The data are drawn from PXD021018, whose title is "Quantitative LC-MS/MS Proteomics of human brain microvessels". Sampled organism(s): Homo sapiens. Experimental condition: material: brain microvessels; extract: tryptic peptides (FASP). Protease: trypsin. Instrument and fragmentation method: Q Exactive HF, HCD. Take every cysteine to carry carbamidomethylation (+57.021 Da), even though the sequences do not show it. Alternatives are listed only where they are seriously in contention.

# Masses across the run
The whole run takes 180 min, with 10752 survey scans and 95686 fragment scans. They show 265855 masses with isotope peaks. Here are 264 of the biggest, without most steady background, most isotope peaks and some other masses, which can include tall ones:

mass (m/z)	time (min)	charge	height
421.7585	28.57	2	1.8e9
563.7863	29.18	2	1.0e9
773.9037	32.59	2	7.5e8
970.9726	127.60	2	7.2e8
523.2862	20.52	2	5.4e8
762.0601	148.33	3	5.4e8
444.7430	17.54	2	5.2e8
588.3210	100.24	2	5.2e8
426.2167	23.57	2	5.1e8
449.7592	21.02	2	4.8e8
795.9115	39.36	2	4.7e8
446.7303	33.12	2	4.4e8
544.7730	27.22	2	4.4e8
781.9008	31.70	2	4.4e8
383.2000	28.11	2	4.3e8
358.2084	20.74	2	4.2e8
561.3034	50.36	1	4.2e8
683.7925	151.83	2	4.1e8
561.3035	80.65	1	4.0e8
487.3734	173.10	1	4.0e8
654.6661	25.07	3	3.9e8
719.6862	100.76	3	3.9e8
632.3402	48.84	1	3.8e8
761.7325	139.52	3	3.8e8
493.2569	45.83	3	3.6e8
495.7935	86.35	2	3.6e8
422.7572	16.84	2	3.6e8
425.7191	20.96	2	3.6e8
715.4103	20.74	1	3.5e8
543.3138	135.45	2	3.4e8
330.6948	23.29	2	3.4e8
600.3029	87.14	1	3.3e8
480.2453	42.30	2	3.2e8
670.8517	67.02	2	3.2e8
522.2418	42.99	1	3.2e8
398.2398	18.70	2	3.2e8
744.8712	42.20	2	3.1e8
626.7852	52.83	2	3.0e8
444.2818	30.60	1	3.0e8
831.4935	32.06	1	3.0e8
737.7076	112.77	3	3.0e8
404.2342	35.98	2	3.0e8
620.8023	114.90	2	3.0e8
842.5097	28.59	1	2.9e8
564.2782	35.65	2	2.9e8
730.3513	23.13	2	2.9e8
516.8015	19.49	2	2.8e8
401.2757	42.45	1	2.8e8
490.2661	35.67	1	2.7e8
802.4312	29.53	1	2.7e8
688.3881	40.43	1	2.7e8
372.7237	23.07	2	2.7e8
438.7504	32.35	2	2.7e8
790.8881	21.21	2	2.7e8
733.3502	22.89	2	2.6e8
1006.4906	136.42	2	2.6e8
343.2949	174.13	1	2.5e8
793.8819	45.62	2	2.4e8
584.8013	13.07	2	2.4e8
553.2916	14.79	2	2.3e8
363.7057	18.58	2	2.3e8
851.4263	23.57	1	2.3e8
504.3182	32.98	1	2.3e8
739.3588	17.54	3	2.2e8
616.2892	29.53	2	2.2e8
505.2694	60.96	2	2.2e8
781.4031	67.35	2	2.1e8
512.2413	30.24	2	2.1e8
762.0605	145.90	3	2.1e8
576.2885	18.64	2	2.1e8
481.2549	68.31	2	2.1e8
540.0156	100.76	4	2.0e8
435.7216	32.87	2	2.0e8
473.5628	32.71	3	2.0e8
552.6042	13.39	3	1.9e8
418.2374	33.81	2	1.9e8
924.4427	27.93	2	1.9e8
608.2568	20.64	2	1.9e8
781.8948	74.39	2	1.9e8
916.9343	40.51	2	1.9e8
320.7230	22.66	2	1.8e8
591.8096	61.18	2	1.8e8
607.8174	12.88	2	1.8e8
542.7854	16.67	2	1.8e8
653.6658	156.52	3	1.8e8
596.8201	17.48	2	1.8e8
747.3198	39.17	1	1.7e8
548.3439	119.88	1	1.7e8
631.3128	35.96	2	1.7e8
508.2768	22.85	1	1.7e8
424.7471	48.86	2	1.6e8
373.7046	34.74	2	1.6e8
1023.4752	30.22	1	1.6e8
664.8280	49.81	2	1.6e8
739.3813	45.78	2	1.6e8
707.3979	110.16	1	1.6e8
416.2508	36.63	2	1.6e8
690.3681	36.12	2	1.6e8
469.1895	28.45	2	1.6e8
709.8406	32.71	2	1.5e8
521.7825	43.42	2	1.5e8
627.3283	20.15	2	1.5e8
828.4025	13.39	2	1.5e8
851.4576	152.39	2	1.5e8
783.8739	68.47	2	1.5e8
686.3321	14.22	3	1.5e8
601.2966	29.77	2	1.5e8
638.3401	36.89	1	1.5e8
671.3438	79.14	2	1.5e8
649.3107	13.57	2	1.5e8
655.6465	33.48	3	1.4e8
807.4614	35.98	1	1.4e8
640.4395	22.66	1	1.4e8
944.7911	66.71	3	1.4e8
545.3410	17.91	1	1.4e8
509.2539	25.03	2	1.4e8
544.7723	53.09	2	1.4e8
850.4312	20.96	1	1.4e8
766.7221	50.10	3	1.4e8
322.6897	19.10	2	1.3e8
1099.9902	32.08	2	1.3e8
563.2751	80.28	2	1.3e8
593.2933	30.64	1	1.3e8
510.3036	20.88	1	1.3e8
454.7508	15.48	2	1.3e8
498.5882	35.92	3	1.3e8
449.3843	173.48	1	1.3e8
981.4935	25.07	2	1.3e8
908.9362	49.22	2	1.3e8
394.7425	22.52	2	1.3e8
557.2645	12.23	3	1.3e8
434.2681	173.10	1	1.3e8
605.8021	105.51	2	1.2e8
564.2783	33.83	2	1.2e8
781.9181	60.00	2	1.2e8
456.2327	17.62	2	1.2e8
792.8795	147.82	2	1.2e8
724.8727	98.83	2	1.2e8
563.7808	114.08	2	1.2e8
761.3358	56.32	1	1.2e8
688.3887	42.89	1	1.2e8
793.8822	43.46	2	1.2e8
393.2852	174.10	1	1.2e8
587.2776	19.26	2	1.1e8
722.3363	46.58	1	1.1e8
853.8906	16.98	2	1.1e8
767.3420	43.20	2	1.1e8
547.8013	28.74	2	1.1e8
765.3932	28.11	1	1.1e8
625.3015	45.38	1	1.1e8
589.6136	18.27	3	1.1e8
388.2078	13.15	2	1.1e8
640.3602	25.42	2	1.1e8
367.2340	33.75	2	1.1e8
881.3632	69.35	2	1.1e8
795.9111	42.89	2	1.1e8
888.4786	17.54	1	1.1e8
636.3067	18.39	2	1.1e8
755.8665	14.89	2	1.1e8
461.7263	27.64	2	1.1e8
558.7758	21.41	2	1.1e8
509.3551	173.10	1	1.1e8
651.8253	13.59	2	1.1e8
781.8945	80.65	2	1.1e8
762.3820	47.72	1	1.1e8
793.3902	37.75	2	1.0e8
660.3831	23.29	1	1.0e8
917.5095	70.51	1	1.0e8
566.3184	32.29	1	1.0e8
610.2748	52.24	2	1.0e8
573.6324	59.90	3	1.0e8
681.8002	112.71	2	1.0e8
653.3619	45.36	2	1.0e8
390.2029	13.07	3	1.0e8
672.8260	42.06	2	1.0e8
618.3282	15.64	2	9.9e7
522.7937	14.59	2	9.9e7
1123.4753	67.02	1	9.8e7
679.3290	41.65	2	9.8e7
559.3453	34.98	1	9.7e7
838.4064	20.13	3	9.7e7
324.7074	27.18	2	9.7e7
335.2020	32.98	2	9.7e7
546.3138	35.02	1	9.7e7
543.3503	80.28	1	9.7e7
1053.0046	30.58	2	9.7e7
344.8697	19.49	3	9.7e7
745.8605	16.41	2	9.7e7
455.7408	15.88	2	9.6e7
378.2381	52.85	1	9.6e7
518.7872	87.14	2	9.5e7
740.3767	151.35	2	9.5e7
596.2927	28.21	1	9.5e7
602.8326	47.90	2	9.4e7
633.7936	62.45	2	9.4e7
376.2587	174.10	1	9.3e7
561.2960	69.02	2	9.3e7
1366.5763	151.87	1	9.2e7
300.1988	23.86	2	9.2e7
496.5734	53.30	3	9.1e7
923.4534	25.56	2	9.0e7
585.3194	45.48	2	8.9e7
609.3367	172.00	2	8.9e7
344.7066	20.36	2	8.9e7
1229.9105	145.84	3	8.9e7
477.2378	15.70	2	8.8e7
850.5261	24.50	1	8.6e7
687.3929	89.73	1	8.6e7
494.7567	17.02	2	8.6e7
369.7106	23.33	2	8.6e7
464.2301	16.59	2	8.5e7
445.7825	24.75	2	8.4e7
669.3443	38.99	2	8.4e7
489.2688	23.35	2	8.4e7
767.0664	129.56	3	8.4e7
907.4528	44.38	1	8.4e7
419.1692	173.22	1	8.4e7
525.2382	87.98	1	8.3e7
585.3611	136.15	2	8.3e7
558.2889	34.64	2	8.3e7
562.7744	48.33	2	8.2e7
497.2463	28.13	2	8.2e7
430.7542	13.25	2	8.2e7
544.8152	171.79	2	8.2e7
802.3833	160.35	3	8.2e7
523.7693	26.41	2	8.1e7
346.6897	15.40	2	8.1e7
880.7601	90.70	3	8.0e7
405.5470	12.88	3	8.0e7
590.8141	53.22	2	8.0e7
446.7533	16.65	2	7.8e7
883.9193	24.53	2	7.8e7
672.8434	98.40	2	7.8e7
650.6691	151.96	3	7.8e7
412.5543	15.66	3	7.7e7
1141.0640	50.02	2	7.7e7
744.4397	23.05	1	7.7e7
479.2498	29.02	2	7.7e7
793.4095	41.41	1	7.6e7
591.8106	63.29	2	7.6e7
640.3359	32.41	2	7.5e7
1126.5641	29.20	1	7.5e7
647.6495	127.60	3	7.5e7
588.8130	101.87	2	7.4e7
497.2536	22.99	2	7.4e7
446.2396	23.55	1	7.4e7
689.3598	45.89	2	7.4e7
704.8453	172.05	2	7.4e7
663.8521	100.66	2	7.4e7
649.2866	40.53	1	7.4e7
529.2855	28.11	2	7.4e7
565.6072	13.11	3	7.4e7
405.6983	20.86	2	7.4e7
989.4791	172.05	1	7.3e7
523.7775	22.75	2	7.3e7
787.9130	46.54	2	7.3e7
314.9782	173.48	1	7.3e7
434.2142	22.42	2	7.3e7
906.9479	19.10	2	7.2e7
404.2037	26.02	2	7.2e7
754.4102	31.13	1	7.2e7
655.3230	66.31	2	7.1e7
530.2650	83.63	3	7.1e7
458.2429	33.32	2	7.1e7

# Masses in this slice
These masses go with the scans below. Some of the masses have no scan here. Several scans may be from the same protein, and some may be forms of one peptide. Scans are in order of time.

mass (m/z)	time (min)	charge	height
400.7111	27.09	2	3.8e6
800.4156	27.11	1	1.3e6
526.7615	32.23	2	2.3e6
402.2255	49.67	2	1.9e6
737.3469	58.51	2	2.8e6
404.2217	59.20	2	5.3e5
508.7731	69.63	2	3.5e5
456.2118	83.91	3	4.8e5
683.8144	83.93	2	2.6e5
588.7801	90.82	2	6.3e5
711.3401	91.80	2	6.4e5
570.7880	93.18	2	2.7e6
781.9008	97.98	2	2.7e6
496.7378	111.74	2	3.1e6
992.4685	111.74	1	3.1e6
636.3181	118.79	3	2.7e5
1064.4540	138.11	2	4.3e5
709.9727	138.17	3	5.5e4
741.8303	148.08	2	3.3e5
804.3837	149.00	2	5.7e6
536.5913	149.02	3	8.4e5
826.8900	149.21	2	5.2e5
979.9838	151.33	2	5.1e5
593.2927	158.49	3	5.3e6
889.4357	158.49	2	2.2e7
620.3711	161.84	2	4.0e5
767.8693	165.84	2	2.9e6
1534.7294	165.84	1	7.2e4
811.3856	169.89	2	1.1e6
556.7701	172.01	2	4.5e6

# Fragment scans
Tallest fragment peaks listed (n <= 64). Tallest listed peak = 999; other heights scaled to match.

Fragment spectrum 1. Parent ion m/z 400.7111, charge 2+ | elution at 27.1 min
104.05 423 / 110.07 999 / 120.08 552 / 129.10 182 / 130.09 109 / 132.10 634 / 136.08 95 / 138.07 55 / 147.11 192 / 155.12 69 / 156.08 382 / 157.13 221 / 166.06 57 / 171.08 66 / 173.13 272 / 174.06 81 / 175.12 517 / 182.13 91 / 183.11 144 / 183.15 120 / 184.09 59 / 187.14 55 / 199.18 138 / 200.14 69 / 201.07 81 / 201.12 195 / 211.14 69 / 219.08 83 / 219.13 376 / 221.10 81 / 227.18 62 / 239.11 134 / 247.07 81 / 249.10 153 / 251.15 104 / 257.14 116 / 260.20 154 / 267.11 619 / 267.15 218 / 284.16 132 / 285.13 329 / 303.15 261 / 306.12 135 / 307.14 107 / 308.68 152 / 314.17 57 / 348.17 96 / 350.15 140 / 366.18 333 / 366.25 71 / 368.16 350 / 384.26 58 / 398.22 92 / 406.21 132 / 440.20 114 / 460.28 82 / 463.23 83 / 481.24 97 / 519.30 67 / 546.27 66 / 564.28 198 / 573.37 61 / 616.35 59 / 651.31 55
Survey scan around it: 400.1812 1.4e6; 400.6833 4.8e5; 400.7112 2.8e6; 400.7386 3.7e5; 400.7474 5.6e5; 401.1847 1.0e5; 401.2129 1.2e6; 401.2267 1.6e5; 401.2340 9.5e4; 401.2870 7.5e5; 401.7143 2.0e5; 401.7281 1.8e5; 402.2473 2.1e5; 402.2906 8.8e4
Peptide candidates:
- HETLTSL (confidence 98%)
Protein: Protein FAM162A (FAM162A, Q96A26)
Fragment matches: {"110.07": "imm H", "132.10": "y1", "201.12": "y2-H2O", "219.13": "y2", "239.11": "a2", "249.10": "b2-H2O", "267.11": "b2", "350.15": "b3-H2O", "368.16": "b3", "463.23": "b4-H2O", "481.24": "b4", "564.28": "b5-H2O", "651.31": "b6-H2O"}

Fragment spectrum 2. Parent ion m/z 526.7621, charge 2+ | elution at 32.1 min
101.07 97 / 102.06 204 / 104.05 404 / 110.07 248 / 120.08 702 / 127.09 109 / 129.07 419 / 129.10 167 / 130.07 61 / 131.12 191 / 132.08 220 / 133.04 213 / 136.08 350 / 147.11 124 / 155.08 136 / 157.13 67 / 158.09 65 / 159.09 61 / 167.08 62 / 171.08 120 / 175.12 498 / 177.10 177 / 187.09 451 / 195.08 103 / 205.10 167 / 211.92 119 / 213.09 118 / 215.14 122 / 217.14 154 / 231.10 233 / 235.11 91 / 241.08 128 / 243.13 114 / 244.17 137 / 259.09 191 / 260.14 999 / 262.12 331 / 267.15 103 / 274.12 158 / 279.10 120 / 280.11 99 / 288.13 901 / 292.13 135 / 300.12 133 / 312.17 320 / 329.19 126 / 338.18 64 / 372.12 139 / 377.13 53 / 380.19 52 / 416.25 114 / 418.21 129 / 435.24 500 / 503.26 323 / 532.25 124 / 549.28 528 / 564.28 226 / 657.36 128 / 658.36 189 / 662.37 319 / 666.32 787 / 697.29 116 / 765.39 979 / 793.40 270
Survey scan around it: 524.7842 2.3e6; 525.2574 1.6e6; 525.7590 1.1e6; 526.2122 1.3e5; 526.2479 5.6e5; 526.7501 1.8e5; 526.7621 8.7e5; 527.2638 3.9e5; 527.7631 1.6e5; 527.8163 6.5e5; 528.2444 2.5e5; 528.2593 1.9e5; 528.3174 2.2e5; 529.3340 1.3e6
Peptide candidates:
- TWVYSSPGR (confidence 99%)
Protein: Tripeptidyl-peptidase 1 (TPP1, O14773)
Fragment matches: {"136.08": "imm Y", "158.09": "y1-NH3", "159.09": "imm W", "175.12": "y1", "260.14": "a2", "288.13": "b2", "312.17": "y3-NH3", "329.19": "y3", "503.26": "y5", "532.25": "b4-H2O", "666.32": "y6", "765.39": "y7"}

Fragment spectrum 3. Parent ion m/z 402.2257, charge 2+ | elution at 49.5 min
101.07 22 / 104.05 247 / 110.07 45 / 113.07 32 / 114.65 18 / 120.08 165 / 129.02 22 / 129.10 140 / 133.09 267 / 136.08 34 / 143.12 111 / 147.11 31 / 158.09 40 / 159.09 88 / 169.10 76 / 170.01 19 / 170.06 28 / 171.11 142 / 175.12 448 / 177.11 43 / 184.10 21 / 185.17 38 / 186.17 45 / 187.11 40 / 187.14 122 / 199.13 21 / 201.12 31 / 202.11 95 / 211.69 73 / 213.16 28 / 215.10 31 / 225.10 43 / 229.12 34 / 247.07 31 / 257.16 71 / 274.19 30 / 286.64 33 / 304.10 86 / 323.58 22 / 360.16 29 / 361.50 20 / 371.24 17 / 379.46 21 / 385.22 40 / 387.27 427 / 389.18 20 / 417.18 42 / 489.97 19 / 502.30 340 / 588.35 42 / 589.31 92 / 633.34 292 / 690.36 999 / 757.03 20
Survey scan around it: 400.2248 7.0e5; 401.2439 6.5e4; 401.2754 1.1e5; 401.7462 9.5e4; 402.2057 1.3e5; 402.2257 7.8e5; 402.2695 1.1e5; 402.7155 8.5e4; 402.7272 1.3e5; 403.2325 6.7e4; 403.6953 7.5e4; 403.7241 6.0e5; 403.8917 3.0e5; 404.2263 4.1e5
Peptide candidates:
- LGMDLVR (confidence 99%)
Protein: Secernin-1 (SCRN1, Q12765) (or a close relative)
Fragment matches: {"104.05": "imm M", "143.12": "a2", "158.09": "y1-NH3", "171.11": "b2", "175.12": "y1", "185.17": "int(LV-CO)", "201.12": "int(DL-CO)", "213.16": "int(LV)", "229.12": "int(DL)", "247.07": "int(MD)", "257.16": "y2-NH3", "274.19": "y2", "304.10": "int(GMD)", "360.16": "int(MDL)", "387.27": "y3", "389.18": "a4", "417.18": "b4", "502.30": "y4", "633.34": "y5", "690.36": "y6"}

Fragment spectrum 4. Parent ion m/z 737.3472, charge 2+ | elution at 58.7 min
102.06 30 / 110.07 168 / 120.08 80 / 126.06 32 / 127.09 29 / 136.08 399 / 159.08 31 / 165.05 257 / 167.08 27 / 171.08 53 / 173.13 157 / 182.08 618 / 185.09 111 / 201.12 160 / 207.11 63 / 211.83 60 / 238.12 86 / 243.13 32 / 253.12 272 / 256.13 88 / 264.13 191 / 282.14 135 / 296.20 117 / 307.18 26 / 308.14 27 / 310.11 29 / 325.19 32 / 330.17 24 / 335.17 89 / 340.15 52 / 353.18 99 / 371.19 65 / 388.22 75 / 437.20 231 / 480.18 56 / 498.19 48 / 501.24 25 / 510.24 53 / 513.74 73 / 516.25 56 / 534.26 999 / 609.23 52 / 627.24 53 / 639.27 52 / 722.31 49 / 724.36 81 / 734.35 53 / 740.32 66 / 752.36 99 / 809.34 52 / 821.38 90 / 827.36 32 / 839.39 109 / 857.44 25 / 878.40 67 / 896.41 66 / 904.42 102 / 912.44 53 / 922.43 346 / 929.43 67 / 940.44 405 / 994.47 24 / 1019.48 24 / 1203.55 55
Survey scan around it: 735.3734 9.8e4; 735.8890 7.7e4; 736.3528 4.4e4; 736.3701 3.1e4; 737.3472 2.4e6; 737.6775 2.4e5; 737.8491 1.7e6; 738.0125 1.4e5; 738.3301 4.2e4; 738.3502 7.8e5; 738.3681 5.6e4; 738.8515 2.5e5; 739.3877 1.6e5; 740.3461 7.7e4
Peptide candidates:
- LSLEGDHSTPPSAY (confidence 98%)
Protein: Annexin A2 (ANXA2, P07355) (or a close relative)
Fragment matches: {"102.06": "imm E", "110.07": "imm H", "136.08": "imm Y", "159.08": "int(SA)", "167.08": "int(PS-H2O)", "173.13": "a2", "182.08": "y1", "185.09": "int(PS)", "201.12": "b2", "238.12": "int(PSA-H2O)", "243.13": "int(LE)", "253.12": "y2", "256.13": "int(PSA)", "264.13": "int(PPS-H2O)", "282.14": "int(PPS)", "296.20": "b3-H2O", "310.11": "int(GDH)", "330.17": "int(SLE)", "340.15": "y3", "353.18": "int(PPSA)", "437.20": "y4", "510.24": "b10-H2O 2+", "516.25": "y5-H2O", "534.26": "y5", "724.36": "a7", "734.35": "b7-H2O", "752.36": "b7", "821.38": "b8-H2O", "839.39": "b8", "912.44": "a9", "922.43": "b9-H2O", "940.44": "b9", "1019.48": "b10-H2O", "1203.55": "b12-H2O"}

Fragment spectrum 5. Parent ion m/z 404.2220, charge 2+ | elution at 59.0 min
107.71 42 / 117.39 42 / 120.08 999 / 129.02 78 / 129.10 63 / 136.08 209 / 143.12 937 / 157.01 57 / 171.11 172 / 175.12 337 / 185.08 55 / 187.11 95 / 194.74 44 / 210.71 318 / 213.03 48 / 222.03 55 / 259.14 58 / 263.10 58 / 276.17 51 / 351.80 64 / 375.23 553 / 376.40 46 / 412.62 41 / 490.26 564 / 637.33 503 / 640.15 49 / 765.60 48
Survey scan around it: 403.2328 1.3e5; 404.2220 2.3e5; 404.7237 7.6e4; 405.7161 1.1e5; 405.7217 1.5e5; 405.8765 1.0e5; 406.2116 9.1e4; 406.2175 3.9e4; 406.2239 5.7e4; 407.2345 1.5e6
Peptide candidates:
- GLFDVTR (confidence 99%)
Protein: Tripeptidyl-peptidase 1 (TPP1, O14773)
Fragment matches: {"120.08": "imm F", "143.12": "a2", "171.11": "b2", "175.12": "y1", "259.14": "y2-NH3", "263.10": "int(FD)", "276.17": "y2", "375.23": "y3", "490.26": "y4", "637.33": "y5"}

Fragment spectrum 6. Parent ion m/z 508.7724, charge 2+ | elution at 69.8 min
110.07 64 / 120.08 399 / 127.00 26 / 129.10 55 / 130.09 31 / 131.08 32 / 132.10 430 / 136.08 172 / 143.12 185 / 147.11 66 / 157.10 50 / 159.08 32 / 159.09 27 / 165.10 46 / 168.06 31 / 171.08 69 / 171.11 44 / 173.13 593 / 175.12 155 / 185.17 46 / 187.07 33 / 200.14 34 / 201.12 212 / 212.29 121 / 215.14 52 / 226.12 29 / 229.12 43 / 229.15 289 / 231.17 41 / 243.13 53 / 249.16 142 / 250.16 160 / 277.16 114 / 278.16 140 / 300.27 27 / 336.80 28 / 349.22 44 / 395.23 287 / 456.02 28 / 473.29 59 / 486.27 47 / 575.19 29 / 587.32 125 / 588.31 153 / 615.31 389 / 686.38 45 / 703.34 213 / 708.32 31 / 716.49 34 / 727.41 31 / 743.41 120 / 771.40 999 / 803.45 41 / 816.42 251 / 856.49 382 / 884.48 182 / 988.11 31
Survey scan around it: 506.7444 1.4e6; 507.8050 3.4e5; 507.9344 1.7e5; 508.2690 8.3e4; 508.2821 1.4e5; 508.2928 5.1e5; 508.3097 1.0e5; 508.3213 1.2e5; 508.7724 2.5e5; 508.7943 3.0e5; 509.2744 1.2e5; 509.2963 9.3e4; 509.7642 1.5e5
Peptide candidates:
- SLLDDANLR (confidence 85%)
- SLLDLENGR (confidence 10%)
Protein: Protein Hook homolog 3 (HOOK3, Q86VS8)
Fragment matches (top candidate): {"173.13": "a2", "175.12": "y1", "201.12": "b2", "473.29": "y4", "588.31": "y5", "703.34": "y6", "816.42": "y7"}

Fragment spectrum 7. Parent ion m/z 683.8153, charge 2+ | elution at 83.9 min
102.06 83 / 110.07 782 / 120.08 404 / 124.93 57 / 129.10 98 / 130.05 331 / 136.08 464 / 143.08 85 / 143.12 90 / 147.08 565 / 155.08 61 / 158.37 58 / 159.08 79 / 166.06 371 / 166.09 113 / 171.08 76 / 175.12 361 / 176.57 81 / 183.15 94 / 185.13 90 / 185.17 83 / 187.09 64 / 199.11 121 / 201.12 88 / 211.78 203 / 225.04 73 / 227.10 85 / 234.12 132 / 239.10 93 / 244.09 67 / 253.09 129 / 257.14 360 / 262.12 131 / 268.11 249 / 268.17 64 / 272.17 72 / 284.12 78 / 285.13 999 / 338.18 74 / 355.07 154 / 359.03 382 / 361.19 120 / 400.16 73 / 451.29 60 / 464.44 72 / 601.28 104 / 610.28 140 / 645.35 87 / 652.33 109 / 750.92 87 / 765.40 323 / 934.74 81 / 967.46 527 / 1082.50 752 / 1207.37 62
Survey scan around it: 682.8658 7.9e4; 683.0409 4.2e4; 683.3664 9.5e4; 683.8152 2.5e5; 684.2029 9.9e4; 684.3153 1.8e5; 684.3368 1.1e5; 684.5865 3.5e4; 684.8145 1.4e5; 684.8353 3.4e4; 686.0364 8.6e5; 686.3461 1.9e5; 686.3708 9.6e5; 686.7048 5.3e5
Peptide candidates:
- FHDSDLAQFMR (confidence 99%)
Protein: Tripeptidyl-peptidase 1 (TPP1, O14773)
Fragment matches: {"110.07": "imm H", "120.08": "imm F", "175.12": "y1", "185.13": "int(LA)", "253.09": "int(HD)", "257.14": "a2", "285.13": "b2", "400.16": "b3", "601.28": "y10-H2O 2+", "610.28": "y10 2+", "652.33": "y5", "765.40": "y6", "967.46": "y8", "1082.50": "y9"}

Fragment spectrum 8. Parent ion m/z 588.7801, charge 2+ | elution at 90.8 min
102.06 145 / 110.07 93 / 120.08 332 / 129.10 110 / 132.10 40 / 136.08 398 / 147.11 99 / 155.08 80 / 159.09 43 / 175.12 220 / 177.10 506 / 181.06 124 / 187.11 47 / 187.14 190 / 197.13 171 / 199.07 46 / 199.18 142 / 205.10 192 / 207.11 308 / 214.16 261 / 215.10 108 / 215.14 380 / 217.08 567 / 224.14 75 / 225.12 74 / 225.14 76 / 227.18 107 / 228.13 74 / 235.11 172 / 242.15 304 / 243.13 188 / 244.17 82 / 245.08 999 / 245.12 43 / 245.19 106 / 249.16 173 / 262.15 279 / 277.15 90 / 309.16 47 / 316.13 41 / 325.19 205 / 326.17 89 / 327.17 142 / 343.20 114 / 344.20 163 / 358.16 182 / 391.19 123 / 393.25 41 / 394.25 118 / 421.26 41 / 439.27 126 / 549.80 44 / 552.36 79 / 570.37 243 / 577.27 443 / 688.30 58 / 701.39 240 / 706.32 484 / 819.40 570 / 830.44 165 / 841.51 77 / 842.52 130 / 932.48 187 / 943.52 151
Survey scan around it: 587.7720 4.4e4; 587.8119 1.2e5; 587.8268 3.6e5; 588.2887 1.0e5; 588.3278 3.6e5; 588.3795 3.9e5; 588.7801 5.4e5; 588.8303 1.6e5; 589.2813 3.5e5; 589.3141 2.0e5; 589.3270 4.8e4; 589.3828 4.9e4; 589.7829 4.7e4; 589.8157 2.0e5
Peptide candidates:
- DEILEWESR (confidence 99%)
Protein: Sorting nexin-1 (SNX1, Q13596)
Fragment matches: {"102.06": "imm E", "159.09": "imm W", "175.12": "y1", "217.08": "a2", "245.08": "b2", "245.12": "y2-NH3", "262.15": "y2", "358.16": "b3", "391.19": "y3", "577.27": "y4", "688.30": "y5-H2O", "706.32": "y5", "819.40": "y6", "932.48": "y7"}

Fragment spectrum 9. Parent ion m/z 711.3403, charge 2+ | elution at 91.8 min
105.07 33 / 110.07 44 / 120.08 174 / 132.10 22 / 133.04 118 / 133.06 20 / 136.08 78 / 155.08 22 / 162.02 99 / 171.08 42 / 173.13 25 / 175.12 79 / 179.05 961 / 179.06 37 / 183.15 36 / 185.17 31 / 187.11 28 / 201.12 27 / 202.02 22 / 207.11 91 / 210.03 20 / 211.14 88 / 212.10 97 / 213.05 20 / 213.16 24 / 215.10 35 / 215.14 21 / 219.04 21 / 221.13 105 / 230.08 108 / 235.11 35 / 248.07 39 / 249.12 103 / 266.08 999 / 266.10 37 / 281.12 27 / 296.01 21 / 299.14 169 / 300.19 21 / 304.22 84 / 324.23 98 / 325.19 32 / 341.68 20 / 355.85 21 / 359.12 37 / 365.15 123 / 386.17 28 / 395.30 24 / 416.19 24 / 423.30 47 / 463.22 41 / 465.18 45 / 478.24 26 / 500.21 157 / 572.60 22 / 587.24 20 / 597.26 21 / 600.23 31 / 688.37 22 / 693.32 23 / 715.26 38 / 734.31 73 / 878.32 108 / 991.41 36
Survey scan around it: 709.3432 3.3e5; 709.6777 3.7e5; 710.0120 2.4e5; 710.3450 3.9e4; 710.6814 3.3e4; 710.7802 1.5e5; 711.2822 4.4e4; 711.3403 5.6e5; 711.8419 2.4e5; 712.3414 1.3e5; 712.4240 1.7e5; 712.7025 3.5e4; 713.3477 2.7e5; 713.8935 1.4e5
Peptide candidates:
- FSPNSSNPIIVSC (confidence 99%)
Protein: Small ribosomal subunit protein RACK1 (RACK1, P63244)
Fragment matches: {"120.08": "imm F", "133.04": "imm C(cam)", "179.05": "y1", "183.15": "int(PI-CO)", "185.17": "int(IV-CO)", "187.11": "int(VS)", "207.11": "a2", "211.14": "int(PI)", "212.10": "int(PN)", "213.16": "int(IV)", "235.11": "b2", "248.07": "y2-H2O", "266.08": "y2", "281.12": "int(SPN-H2O)", "299.14": "int(SPN)", "300.19": "int(IVS)", "324.23": "int(PII)", "325.19": "int(NPI)", "365.15": "y3", "386.17": "int(SPNS)", "423.30": "int(PIIV)", "478.24": "y4", "500.21": "int(PNSSN)", "597.26": "int(PNSSNP)", "688.37": "y6", "734.31": "b7"}

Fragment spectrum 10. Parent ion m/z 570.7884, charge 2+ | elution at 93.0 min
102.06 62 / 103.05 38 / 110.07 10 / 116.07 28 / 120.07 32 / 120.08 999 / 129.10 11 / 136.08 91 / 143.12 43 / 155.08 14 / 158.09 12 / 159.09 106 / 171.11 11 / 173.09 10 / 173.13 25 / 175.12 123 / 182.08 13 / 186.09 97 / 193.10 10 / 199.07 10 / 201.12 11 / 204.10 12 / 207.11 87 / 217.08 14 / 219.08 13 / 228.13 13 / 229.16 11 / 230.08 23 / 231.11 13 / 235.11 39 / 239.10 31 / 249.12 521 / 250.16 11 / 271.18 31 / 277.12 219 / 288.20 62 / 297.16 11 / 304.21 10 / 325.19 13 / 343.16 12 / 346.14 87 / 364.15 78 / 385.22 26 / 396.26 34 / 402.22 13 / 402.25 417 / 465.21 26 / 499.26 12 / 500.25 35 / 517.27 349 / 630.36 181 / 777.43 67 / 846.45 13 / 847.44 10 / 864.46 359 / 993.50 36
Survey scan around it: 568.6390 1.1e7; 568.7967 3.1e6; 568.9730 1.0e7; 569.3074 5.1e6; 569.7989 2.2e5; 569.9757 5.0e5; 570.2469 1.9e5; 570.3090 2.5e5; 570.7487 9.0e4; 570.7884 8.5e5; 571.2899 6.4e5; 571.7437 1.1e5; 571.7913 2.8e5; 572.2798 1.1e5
Peptide candidates: no reliable match

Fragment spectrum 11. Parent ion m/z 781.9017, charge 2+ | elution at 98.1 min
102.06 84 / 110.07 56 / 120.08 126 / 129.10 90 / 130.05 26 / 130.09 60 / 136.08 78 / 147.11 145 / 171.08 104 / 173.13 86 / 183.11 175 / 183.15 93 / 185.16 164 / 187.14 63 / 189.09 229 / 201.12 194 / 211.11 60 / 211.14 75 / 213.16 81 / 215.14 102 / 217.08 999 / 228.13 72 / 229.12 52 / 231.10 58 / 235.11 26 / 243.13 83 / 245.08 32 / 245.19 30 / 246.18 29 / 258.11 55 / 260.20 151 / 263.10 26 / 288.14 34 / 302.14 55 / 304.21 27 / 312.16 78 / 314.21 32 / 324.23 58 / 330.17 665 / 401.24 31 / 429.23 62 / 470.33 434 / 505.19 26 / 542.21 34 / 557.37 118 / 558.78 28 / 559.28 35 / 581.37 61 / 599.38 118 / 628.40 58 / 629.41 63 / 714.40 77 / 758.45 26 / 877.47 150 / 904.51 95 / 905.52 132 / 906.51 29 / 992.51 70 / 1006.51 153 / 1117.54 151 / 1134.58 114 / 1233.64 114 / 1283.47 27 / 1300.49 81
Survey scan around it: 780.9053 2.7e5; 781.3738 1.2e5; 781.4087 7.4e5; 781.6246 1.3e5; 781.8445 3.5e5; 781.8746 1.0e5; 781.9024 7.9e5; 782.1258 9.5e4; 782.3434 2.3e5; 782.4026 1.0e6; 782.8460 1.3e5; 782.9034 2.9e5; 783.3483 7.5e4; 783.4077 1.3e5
Peptide candidates:
- SELVQEYDEPILK (confidence 99%)
Protein: Nucleosome assembly protein 1-like 4 (NAP1L4, Q99733)
Fragment matches: {"102.06": "imm E", "129.10": "y1-H2O", "130.09": "y1-NH3", "136.08": "imm Y", "147.11": "y1", "183.15": "int(PI-CO)", "185.16": "int(LV-CO)", "189.09": "a2", "211.14": "int(PI)", "213.16": "int(LV)", "215.14": "int(EL-CO)", "217.08": "b2", "228.13": "int(VQ)", "243.13": "int(EL)", "245.08": "int(DE)", "258.11": "int(QE)", "260.20": "y2", "312.16": "b3-H2O", "324.23": "int(PIL)", "330.17": "b3", "401.24": "a4", "429.23": "b4", "470.33": "y4", "505.19": "int(YDEP)", "581.37": "y5-H2O", "599.38": "y5", "714.40": "y6", "877.47": "y7", "1006.51": "y8", "1117.54": "y9-NH3", "1134.58": "y9", "1233.64": "y10"}

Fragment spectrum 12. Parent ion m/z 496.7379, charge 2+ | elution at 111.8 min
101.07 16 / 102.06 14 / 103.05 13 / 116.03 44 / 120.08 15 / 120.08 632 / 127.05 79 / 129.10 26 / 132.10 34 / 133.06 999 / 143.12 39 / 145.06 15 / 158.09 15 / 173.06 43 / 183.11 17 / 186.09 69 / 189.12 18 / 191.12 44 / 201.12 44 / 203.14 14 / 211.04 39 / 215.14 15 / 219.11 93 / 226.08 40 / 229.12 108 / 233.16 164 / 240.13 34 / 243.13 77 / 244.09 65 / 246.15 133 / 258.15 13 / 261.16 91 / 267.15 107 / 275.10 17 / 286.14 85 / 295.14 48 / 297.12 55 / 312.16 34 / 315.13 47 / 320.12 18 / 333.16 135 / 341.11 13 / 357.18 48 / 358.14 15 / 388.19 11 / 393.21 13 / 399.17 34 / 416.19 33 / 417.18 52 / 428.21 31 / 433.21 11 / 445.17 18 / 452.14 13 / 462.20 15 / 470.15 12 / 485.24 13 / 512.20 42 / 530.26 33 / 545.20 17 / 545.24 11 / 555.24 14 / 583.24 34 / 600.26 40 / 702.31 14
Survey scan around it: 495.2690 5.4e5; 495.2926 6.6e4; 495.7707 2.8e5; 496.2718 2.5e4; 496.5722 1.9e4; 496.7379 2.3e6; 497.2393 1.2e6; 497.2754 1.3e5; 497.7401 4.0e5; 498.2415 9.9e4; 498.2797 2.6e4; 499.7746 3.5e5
Peptide candidates:
- GDLENAFLN (confidence 98%)
Protein: Annexin A2 (ANXA2, P07355) (or a close relative)
Fragment matches: {"102.06": "imm E", "116.03": "y1-NH3", "120.08": "imm F", "133.06": "y1", "145.06": "a2", "158.09": "int(NA-CO)", "173.06": "b2", "186.09": "int(NA)", "191.12": "int(AF-CO)", "215.14": "int(LE-CO)", "219.11": "int(AF)", "226.08": "int(EN-H2O)", "229.12": "y2-NH3", "233.16": "int(FL-CO)", "243.13": "int(LE)", "244.09": "int(EN)", "246.15": "y2", "258.15": "a3", "261.16": "int(FL)", "286.14": "b3", "297.12": "int(ENA-H2O)", "315.13": "int(ENA)", "333.16": "int(NAF)", "357.18": "int(LEN)", "393.21": "y3", "428.21": "int(LENA)", "462.20": "int(ENAF)", "512.20": "b5-NH3", "583.24": "b6-NH3", "600.26": "b6"}

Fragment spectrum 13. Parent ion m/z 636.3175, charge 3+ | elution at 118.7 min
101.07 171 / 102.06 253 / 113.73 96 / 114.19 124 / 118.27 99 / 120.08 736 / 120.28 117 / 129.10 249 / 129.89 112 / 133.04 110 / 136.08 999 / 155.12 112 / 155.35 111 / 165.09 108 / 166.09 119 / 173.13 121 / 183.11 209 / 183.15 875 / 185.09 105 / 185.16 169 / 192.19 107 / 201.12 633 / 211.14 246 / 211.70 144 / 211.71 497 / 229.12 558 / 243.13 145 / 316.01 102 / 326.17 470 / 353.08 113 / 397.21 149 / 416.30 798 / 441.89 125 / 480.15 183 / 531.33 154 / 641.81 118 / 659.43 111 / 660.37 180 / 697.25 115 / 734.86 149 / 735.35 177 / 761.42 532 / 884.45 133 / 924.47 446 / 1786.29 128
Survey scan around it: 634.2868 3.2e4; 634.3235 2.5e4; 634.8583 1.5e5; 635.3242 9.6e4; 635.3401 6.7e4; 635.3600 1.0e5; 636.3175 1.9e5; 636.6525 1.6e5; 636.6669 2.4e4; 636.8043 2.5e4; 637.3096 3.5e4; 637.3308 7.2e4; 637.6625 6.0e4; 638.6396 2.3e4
Peptide candidates:
- IDPLDATQEYTEDLRK (confidence 99%)
Protein: Golgi-resident adenosine 3',5'-bisphosphate 3'-phosphatase (BPNT2, Q9NX62)
Fragment matches: {"101.07": "imm Q", "102.06": "imm E", "129.10": "y1-H2O", "136.08": "imm Y", "183.15": "int(PL-CO)", "201.12": "a2", "211.14": "int(PL)", "229.12": "b2", "326.17": "b3", "397.21": "int(PLDA)", "416.30": "y3", "531.33": "y4", "641.81": "y10 2+", "660.37": "y5", "734.86": "y12 2+", "761.42": "y6", "924.47": "y7"}

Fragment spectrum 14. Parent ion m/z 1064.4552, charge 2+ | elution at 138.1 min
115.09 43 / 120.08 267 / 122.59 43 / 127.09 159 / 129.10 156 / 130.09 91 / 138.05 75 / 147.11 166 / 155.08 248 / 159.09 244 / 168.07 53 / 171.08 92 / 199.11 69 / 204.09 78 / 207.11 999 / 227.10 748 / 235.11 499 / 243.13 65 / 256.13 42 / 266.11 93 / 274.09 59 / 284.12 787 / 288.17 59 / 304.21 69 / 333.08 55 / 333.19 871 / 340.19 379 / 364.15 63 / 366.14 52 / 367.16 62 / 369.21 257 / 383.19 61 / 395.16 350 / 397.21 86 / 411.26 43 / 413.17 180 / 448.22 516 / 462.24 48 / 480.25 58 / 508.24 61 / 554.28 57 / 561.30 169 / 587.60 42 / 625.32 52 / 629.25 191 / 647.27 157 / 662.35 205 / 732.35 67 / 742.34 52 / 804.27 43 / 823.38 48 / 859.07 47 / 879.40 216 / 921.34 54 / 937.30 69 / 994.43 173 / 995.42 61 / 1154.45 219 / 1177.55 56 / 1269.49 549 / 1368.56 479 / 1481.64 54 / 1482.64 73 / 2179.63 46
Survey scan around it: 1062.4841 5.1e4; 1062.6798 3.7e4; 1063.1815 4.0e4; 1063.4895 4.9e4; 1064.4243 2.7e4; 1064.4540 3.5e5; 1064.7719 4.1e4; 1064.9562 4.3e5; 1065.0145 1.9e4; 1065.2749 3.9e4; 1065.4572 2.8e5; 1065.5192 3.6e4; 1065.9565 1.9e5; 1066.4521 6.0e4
Peptide candidates:
- SFEGPEIVDCDGCTIDWK (confidence 99%)
Protein: Nucleosome assembly protein 1-like 4 (NAP1L4, Q99733)
Fragment matches: {"120.08": "imm F", "127.09": "int(GP-CO)", "129.10": "y1-H2O", "130.09": "y1-NH3", "147.11": "y1", "155.08": "int(GP)", "159.09": "imm W", "199.11": "int(PE-CO)", "207.11": "a2", "227.10": "int(PE)", "235.11": "b2", "243.13": "int(EI)", "266.11": "int(EGP-H2O)", "284.12": "int(EGP)", "333.08": "int(CDG)", "333.19": "y2", "340.19": "int(PEI)", "364.15": "b3", "397.21": "int(GPEI)", "413.17": "int(EGPE)", "448.22": "y3", "554.28": "int(PEIVD)", "561.30": "y4", "629.25": "b6-H2O", "647.27": "b6", "662.35": "y5", "742.34": "b7-H2O", "879.40": "y7", "994.43": "y8", "1154.45": "y9", "1269.49": "y10", "1368.56": "y11", "1481.64": "y12", "1482.64": "y12 isotope"}

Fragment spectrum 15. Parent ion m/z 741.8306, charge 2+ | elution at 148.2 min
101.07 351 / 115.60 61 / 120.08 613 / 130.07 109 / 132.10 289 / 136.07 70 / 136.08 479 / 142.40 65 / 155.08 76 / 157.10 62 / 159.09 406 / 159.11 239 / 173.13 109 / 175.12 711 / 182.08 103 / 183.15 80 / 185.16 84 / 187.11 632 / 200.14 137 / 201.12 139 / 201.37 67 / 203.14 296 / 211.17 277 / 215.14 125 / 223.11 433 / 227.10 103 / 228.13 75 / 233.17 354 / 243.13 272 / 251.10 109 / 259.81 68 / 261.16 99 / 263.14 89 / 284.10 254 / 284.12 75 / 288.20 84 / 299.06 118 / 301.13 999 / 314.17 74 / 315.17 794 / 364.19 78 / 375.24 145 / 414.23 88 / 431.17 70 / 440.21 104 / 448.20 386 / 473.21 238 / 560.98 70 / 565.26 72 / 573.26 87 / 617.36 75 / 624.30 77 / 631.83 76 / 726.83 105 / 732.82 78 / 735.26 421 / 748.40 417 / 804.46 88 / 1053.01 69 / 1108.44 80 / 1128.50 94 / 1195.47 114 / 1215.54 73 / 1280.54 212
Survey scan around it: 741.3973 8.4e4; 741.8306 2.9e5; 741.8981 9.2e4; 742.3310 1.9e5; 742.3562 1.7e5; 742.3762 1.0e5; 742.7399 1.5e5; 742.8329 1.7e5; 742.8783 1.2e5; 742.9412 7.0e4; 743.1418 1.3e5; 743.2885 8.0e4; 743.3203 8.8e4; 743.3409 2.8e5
Peptide candidates:
- SYSPYDMLESIR with a sodium ion in place of a proton (+21.982 Da) (unlocalised) (confidence 90%)
Protein: Annexin A2 (ANXA2, P07355) (or a close relative)
Fragment matches: {"136.08": "imm Y", "175.12": "y1", "223.11": "a2", "251.10": "b2", "288.20": "y2", "375.24": "y3", "573.26": "y9 2+", "617.36": "y5", "732.82": "precursor-H2O 2+", "735.26": "b6", "748.40": "y6", "1108.44": "b9", "1128.50": "y9-NH3", "1195.47": "b10", "1215.54": "y10-NH3"}

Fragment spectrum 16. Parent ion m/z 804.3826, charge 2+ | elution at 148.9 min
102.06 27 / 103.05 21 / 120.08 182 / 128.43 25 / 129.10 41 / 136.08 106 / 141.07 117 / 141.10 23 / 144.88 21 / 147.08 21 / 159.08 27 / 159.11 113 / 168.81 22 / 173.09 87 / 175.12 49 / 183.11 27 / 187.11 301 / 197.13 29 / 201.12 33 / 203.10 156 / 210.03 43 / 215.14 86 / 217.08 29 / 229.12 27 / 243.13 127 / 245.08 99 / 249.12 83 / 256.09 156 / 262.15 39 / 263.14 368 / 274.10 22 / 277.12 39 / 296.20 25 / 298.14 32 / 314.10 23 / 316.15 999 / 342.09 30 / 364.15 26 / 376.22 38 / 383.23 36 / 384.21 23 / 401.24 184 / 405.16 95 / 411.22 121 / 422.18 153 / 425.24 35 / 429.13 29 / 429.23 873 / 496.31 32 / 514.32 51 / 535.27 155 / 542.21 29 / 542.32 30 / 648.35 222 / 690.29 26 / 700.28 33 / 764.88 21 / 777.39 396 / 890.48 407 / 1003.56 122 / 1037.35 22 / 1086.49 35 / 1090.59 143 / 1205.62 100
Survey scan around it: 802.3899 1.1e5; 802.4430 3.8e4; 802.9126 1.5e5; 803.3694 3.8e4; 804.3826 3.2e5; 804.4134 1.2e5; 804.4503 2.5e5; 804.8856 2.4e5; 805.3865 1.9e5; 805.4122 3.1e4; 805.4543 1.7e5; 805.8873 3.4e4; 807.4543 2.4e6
Peptide candidates:
- GTDEDSLIEIICSR (confidence 99%)
Protein: Annexin A2 (ANXA2, P07355) (or a close relative)
Fragment matches: {"102.06": "imm E", "141.07": "b2-H2O", "159.08": "b2", "175.12": "y1", "256.09": "b3-H2O", "262.15": "y2", "274.10": "b3", "298.14": "int(DSL-H2O)", "316.15": "int(DSL)", "405.16": "y3-NH3", "422.18": "y3", "429.23": "int(DSLI)", "535.27": "y4", "648.35": "y5", "700.28": "b7-H2O", "777.39": "y6", "890.48": "y7", "1003.56": "y8", "1090.59": "y9", "1205.62": "y10"}

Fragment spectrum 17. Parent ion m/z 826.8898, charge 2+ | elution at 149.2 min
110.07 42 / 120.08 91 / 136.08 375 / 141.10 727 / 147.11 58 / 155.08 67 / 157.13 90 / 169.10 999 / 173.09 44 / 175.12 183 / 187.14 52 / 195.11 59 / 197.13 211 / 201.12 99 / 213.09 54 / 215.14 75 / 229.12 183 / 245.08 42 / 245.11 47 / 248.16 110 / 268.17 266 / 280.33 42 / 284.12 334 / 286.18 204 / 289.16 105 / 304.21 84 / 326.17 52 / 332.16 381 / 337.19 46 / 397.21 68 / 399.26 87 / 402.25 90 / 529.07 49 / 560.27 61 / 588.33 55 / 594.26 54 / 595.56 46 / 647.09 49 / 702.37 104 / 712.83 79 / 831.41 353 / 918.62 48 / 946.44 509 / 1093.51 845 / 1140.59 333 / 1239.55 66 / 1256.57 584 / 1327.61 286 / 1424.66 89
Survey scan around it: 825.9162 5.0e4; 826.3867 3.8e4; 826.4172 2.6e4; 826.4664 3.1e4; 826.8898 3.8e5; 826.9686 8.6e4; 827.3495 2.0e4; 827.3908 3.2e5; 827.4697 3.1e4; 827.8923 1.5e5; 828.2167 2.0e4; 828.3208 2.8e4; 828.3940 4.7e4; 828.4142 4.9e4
Peptide candidates:
- IDPAYFDENWLNR (confidence 99%)
Protein: Protein Hook homolog 3 (HOOK3, Q86VS8)
Fragment matches: {"120.08": "imm F", "136.08": "imm Y", "141.10": "int(PA-CO)", "169.10": "int(PA)", "175.12": "y1", "201.12": "a2", "213.09": "int(DP)", "229.12": "b2", "245.08": "int(DE)", "284.12": "int(DPA)", "289.16": "y2", "326.17": "b3", "332.16": "int(PAY)", "397.21": "b4", "402.25": "y3", "560.27": "b5", "588.33": "y4", "594.26": "int(PAYFD)", "702.37": "y5", "712.83": "y11 2+", "831.41": "y6", "946.44": "y7", "1093.51": "y8", "1239.55": "y9-NH3", "1256.57": "y9", "1327.61": "y10", "1424.66": "y11"}

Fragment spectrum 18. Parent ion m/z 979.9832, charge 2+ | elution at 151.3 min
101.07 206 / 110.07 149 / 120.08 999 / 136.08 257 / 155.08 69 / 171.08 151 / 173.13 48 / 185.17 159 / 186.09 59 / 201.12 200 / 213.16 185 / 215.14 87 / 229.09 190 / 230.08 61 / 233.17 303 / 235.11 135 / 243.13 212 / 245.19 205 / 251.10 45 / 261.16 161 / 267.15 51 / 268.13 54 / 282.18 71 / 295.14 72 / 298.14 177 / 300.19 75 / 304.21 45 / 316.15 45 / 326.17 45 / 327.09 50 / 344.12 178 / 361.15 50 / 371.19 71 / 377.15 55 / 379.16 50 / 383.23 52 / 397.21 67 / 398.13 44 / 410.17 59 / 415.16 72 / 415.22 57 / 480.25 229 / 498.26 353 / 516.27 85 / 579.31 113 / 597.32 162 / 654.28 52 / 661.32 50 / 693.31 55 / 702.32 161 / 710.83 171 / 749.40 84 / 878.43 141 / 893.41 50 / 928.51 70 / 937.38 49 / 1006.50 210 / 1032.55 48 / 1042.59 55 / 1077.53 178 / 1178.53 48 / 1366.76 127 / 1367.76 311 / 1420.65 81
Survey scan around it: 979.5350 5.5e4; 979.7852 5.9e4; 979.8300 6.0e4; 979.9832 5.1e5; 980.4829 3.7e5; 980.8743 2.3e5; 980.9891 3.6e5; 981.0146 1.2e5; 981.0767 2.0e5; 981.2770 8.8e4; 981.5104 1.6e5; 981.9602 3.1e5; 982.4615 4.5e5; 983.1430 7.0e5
Peptide candidates:
- IEQLHQEQANNDFFLL (confidence 99%)
Protein: Sorting nexin-1 (SNX1, Q13596)
Fragment matches: {"101.07": "imm Q", "110.07": "imm H", "120.08": "imm F", "215.14": "a2", "243.13": "b2", "245.19": "y2", "344.12": "int(NND)", "371.19": "b3", "377.15": "int(NDF)", "410.17": "int(DFF)", "415.16": "int(ANND)", "702.32": "b12-NH3 2+", "710.83": "b12 2+", "749.40": "b6", "878.43": "b7", "1006.50": "b8", "1077.53": "b9", "1420.65": "b12"}

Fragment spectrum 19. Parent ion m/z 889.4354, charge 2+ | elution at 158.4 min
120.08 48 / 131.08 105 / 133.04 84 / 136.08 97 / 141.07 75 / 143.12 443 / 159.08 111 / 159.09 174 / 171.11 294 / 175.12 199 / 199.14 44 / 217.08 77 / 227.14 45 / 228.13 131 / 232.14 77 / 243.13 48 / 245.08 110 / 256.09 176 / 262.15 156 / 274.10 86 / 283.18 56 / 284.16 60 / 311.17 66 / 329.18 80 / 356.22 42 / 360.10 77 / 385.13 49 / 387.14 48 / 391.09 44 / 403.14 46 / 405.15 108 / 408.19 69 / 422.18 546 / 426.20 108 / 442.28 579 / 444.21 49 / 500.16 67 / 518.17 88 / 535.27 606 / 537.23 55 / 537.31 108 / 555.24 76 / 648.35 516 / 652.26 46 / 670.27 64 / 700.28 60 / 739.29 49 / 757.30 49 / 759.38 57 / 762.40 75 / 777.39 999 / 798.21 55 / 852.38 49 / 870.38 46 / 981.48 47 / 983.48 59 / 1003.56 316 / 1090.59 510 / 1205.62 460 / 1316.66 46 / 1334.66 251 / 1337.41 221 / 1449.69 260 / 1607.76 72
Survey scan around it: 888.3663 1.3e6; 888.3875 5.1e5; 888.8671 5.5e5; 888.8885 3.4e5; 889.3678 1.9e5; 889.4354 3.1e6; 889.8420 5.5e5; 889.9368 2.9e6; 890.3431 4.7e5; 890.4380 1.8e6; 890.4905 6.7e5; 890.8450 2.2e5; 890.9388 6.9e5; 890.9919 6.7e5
Against scan 16, the neutral mass is about 170.11 Da heavier. Recurring here: scan 16's y2, y3, y4, y5, y6, y8, y9 and y10. Moved by the same mass: scan 16's b2 to 329.18 (b4 here), b3 to 444.21 (b5 here).
Peptide candidates:
- GLGTDEDSLIEIICSR (confidence 99%)
Protein: Annexin A2 (ANXA2, P07355) (or a close relative)
Fragment matches: {"131.08": "int(GT-CO)", "133.04": "imm C(cam)", "141.07": "int(GT-H2O)", "143.12": "a2", "159.08": "int(GT)", "171.11": "b2", "175.12": "y1", "217.08": "int(TD)", "228.13": "b3", "243.13": "int(IE)", "245.08": "int(DE)", "256.09": "int(GTD-H2O)", "262.15": "y2", "274.10": "int(GTD)", "311.17": "b4-H2O", "329.18": "b4", "356.22": "int(LIE)", "360.10": "int(DED)", "405.15": "y3-NH3", "422.18": "y3", "426.20": "b5-H2O", "444.21": "b5", "535.27": "y4", "555.24": "b6-H2O", "648.35": "y5", "670.27": "b7-H2O", "757.30": "b8-H2O", "759.38": "y6-H2O", "777.39": "y6", "870.38": "b9-H2O", "983.48": "b10-H2O", "1003.56": "y8", "1090.59": "y9", "1205.62": "y10", "1316.66": "y11-H2O", "1334.66": "y11", "1449.69": "y12", "1607.76": "y14"}

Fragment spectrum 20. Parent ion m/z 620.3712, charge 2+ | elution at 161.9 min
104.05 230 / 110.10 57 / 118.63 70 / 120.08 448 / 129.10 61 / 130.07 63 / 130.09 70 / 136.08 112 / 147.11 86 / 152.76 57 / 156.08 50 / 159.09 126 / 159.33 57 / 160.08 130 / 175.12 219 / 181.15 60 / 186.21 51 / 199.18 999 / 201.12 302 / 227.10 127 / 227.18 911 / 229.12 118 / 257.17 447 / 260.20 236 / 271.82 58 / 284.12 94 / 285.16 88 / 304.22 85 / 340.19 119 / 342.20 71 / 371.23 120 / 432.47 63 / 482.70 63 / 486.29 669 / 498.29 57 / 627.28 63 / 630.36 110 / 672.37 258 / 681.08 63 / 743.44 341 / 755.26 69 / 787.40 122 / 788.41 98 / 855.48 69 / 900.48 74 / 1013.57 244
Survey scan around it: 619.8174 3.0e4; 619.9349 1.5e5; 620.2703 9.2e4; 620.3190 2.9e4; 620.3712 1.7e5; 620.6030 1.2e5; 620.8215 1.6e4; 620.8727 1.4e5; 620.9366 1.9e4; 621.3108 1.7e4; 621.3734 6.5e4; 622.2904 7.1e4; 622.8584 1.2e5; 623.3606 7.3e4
Peptide candidates:
- LLLIDWPELK (confidence 99%)
Protein: Structural maintenance of chromosomes flexible hinge domain-containing protein 1 (SMCHD1, A6NHR9)
Fragment matches: {"129.10": "y1-H2O", "130.09": "y1-NH3", "147.11": "y1", "159.09": "imm W", "199.18": "a2", "201.12": "int(ID-CO)", "227.10": "int(PE)", "227.18": "b2", "229.12": "int(ID)", "260.20": "y2", "340.19": "int(PEL)", "342.20": "int(LID)", "371.23": "y3-H2O", "486.29": "y4", "672.37": "y5", "787.40": "y6", "900.48": "y7", "1013.57": "y8"}

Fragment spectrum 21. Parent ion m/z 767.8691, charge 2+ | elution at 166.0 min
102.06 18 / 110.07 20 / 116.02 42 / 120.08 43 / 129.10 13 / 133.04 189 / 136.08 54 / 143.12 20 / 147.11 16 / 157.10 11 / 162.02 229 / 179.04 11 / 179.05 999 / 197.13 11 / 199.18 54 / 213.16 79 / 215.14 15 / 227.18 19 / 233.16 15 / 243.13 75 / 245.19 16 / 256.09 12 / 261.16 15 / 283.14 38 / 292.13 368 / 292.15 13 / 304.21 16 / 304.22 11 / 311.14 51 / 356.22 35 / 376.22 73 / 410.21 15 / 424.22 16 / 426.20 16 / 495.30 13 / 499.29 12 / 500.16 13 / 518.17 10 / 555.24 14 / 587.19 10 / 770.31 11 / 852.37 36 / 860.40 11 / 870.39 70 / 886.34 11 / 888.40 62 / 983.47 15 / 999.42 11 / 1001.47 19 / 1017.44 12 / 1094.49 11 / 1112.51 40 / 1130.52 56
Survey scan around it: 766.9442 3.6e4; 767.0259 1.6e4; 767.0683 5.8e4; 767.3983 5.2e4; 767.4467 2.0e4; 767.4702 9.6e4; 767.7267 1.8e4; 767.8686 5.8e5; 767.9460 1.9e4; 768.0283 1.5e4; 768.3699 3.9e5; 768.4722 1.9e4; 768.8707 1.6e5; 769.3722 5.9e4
Peptide candidates:
- GLGTDEDSLIEIIC (confidence 90%)
Protein: Annexin A2 (ANXA2, P07355) (or a close relative)
Fragment matches: {"102.06": "imm E", "133.04": "imm C(cam)", "143.12": "a2", "179.05": "y1", "199.18": "int(LI-CO)", "215.14": "int(IE-CO)", "227.18": "int(LI)", "243.13": "int(IE)", "292.13": "y2", "356.22": "int(LIE)", "426.20": "b5-H2O", "555.24": "b6-H2O", "860.40": "a9", "870.39": "b9-H2O", "888.40": "b9", "983.47": "b10-H2O", "1001.47": "b10", "1112.51": "b11-H2O", "1130.52": "b11"}

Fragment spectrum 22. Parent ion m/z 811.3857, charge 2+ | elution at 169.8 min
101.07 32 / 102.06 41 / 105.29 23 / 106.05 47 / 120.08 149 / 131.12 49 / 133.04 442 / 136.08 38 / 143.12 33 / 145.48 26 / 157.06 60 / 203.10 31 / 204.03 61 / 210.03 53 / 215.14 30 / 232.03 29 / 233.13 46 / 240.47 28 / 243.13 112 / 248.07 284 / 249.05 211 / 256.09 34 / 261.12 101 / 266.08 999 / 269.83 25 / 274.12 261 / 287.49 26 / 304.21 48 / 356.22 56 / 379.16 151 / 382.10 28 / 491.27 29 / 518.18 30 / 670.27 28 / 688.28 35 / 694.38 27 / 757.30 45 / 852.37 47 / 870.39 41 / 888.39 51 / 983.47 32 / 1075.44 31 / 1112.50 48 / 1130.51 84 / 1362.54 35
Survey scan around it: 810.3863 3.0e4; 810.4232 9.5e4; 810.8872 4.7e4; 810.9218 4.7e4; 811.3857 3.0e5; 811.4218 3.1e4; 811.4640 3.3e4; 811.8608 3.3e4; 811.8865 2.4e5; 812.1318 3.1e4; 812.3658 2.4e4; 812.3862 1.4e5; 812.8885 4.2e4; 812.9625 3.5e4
Relative to scan 21, this peptide measures about 87.03 Da heavier. Shared peaks include scan 21's b9 and b11. Shifted by that mass: scan 21's y1 to 266.08 (y2 here), y2 to 379.16 (y3 here).
Peptide candidates:
- GLGTDEDSLIEIICS (confidence 90%)
Protein: Annexin A2 (ANXA2, P07355) (or a close relative)
Fragment matches: {"102.06": "imm E", "106.05": "y1", "133.04": "imm C(cam)", "143.12": "a2", "215.14": "int(IE-CO)", "243.13": "int(IE)", "248.07": "y2-H2O", "266.08": "y2", "274.12": "int(IC)", "356.22": "int(LIE)", "379.16": "y3", "670.27": "b7-H2O", "688.28": "b7", "757.30": "b8-H2O", "870.39": "b9-H2O", "888.39": "b9", "983.47": "b10-H2O", "1112.50": "b11-H2O", "1130.51": "b11"}

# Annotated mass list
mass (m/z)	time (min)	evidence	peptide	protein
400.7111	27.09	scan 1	HETLTSL	FAM162A
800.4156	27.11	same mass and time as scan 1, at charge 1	HETLTSL	FAM162A
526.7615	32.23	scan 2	TWVYSSPGR	TPP1
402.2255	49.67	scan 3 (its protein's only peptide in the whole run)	LGMDLVR	SCRN1 (or a close relative) (rests on one peptide)
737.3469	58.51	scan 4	LSLEGDHSTPPSAY	ANXA2 (or a close relative)
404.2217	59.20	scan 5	GLFDVTR	TPP1
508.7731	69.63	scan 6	SLLDDANLR	HOOK3
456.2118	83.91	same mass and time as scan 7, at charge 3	FHDSDLAQFMR	TPP1
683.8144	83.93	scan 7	FHDSDLAQFMR	TPP1
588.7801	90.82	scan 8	DEILEWESR	SNX1
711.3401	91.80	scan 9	FSPNSSNPIIVSC	RACK1
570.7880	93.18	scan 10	unknown	-
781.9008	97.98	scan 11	SELVQEYDEPILK	NAP1L4
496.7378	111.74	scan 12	GDLENAFLN	ANXA2 (or a close relative)
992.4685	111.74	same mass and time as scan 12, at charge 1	GDLENAFLN	ANXA2 (or a close relative)
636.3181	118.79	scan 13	IDPLDATQEYTEDLRK	BPNT2
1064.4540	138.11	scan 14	SFEGPEIVDCDGCTIDWK	NAP1L4
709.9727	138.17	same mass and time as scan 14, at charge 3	SFEGPEIVDCDGCTIDWK	NAP1L4
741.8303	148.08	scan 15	SYSPYDMLESIR plus a sodium ion in place of a proton (+21.982 Da), site not determined	ANXA2 (or a close relative)
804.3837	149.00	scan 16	GTDEDSLIEIICSR	ANXA2 (or a close relative)
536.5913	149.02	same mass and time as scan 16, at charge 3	GTDEDSLIEIICSR	ANXA2 (or a close relative)
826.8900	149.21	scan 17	IDPAYFDENWLNR	HOOK3
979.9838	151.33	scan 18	IEQLHQEQANNDFFLL	SNX1
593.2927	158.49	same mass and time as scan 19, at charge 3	GLGTDEDSLIEIICSR	ANXA2 (or a close relative)
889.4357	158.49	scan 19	GLGTDEDSLIEIICSR	ANXA2 (or a close relative)
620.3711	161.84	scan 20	LLLIDWPELK	SMCHD1
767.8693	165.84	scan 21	GLGTDEDSLIEIIC	ANXA2 (or a close relative)
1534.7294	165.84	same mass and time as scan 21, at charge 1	GLGTDEDSLIEIIC	ANXA2 (or a close relative)
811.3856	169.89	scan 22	GLGTDEDSLIEIICS	ANXA2 (or a close relative)
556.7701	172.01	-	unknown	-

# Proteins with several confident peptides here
- Scans 2, 5 and 7: 3 peptides of Tripeptidyl-peptidase 1 (TPP1, O14773). These scans cover residues 235-245, 289-297 and 514-520 of its 563 residues.
- Scans 4, 12, 15, 16, 19, 21 and 22: 7 peptides of Annexin A2 (ANXA2, P07355). These scans cover residues 11-24, 120-135, 234-245 and 250-258 of its 339 residues. Each could also come from a close relative.
- Scans 6 and 17: 2 peptides of Protein Hook homolog 3 (HOOK3, Q86VS8). These scans cover residues 48-60 and 494-502 of its 718 residues.
- Scans 8 and 18: 2 peptides of Sorting nexin-1 (SNX1, Q13596). These scans cover residues 377-392 and 451-459 of its 522 residues.
- Scans 11 and 14: 2 peptides of Nucleosome assembly protein 1-like 4 (NAP1L4, Q99733). These scans cover residues 174-186 and 238-255 of its 375 residues.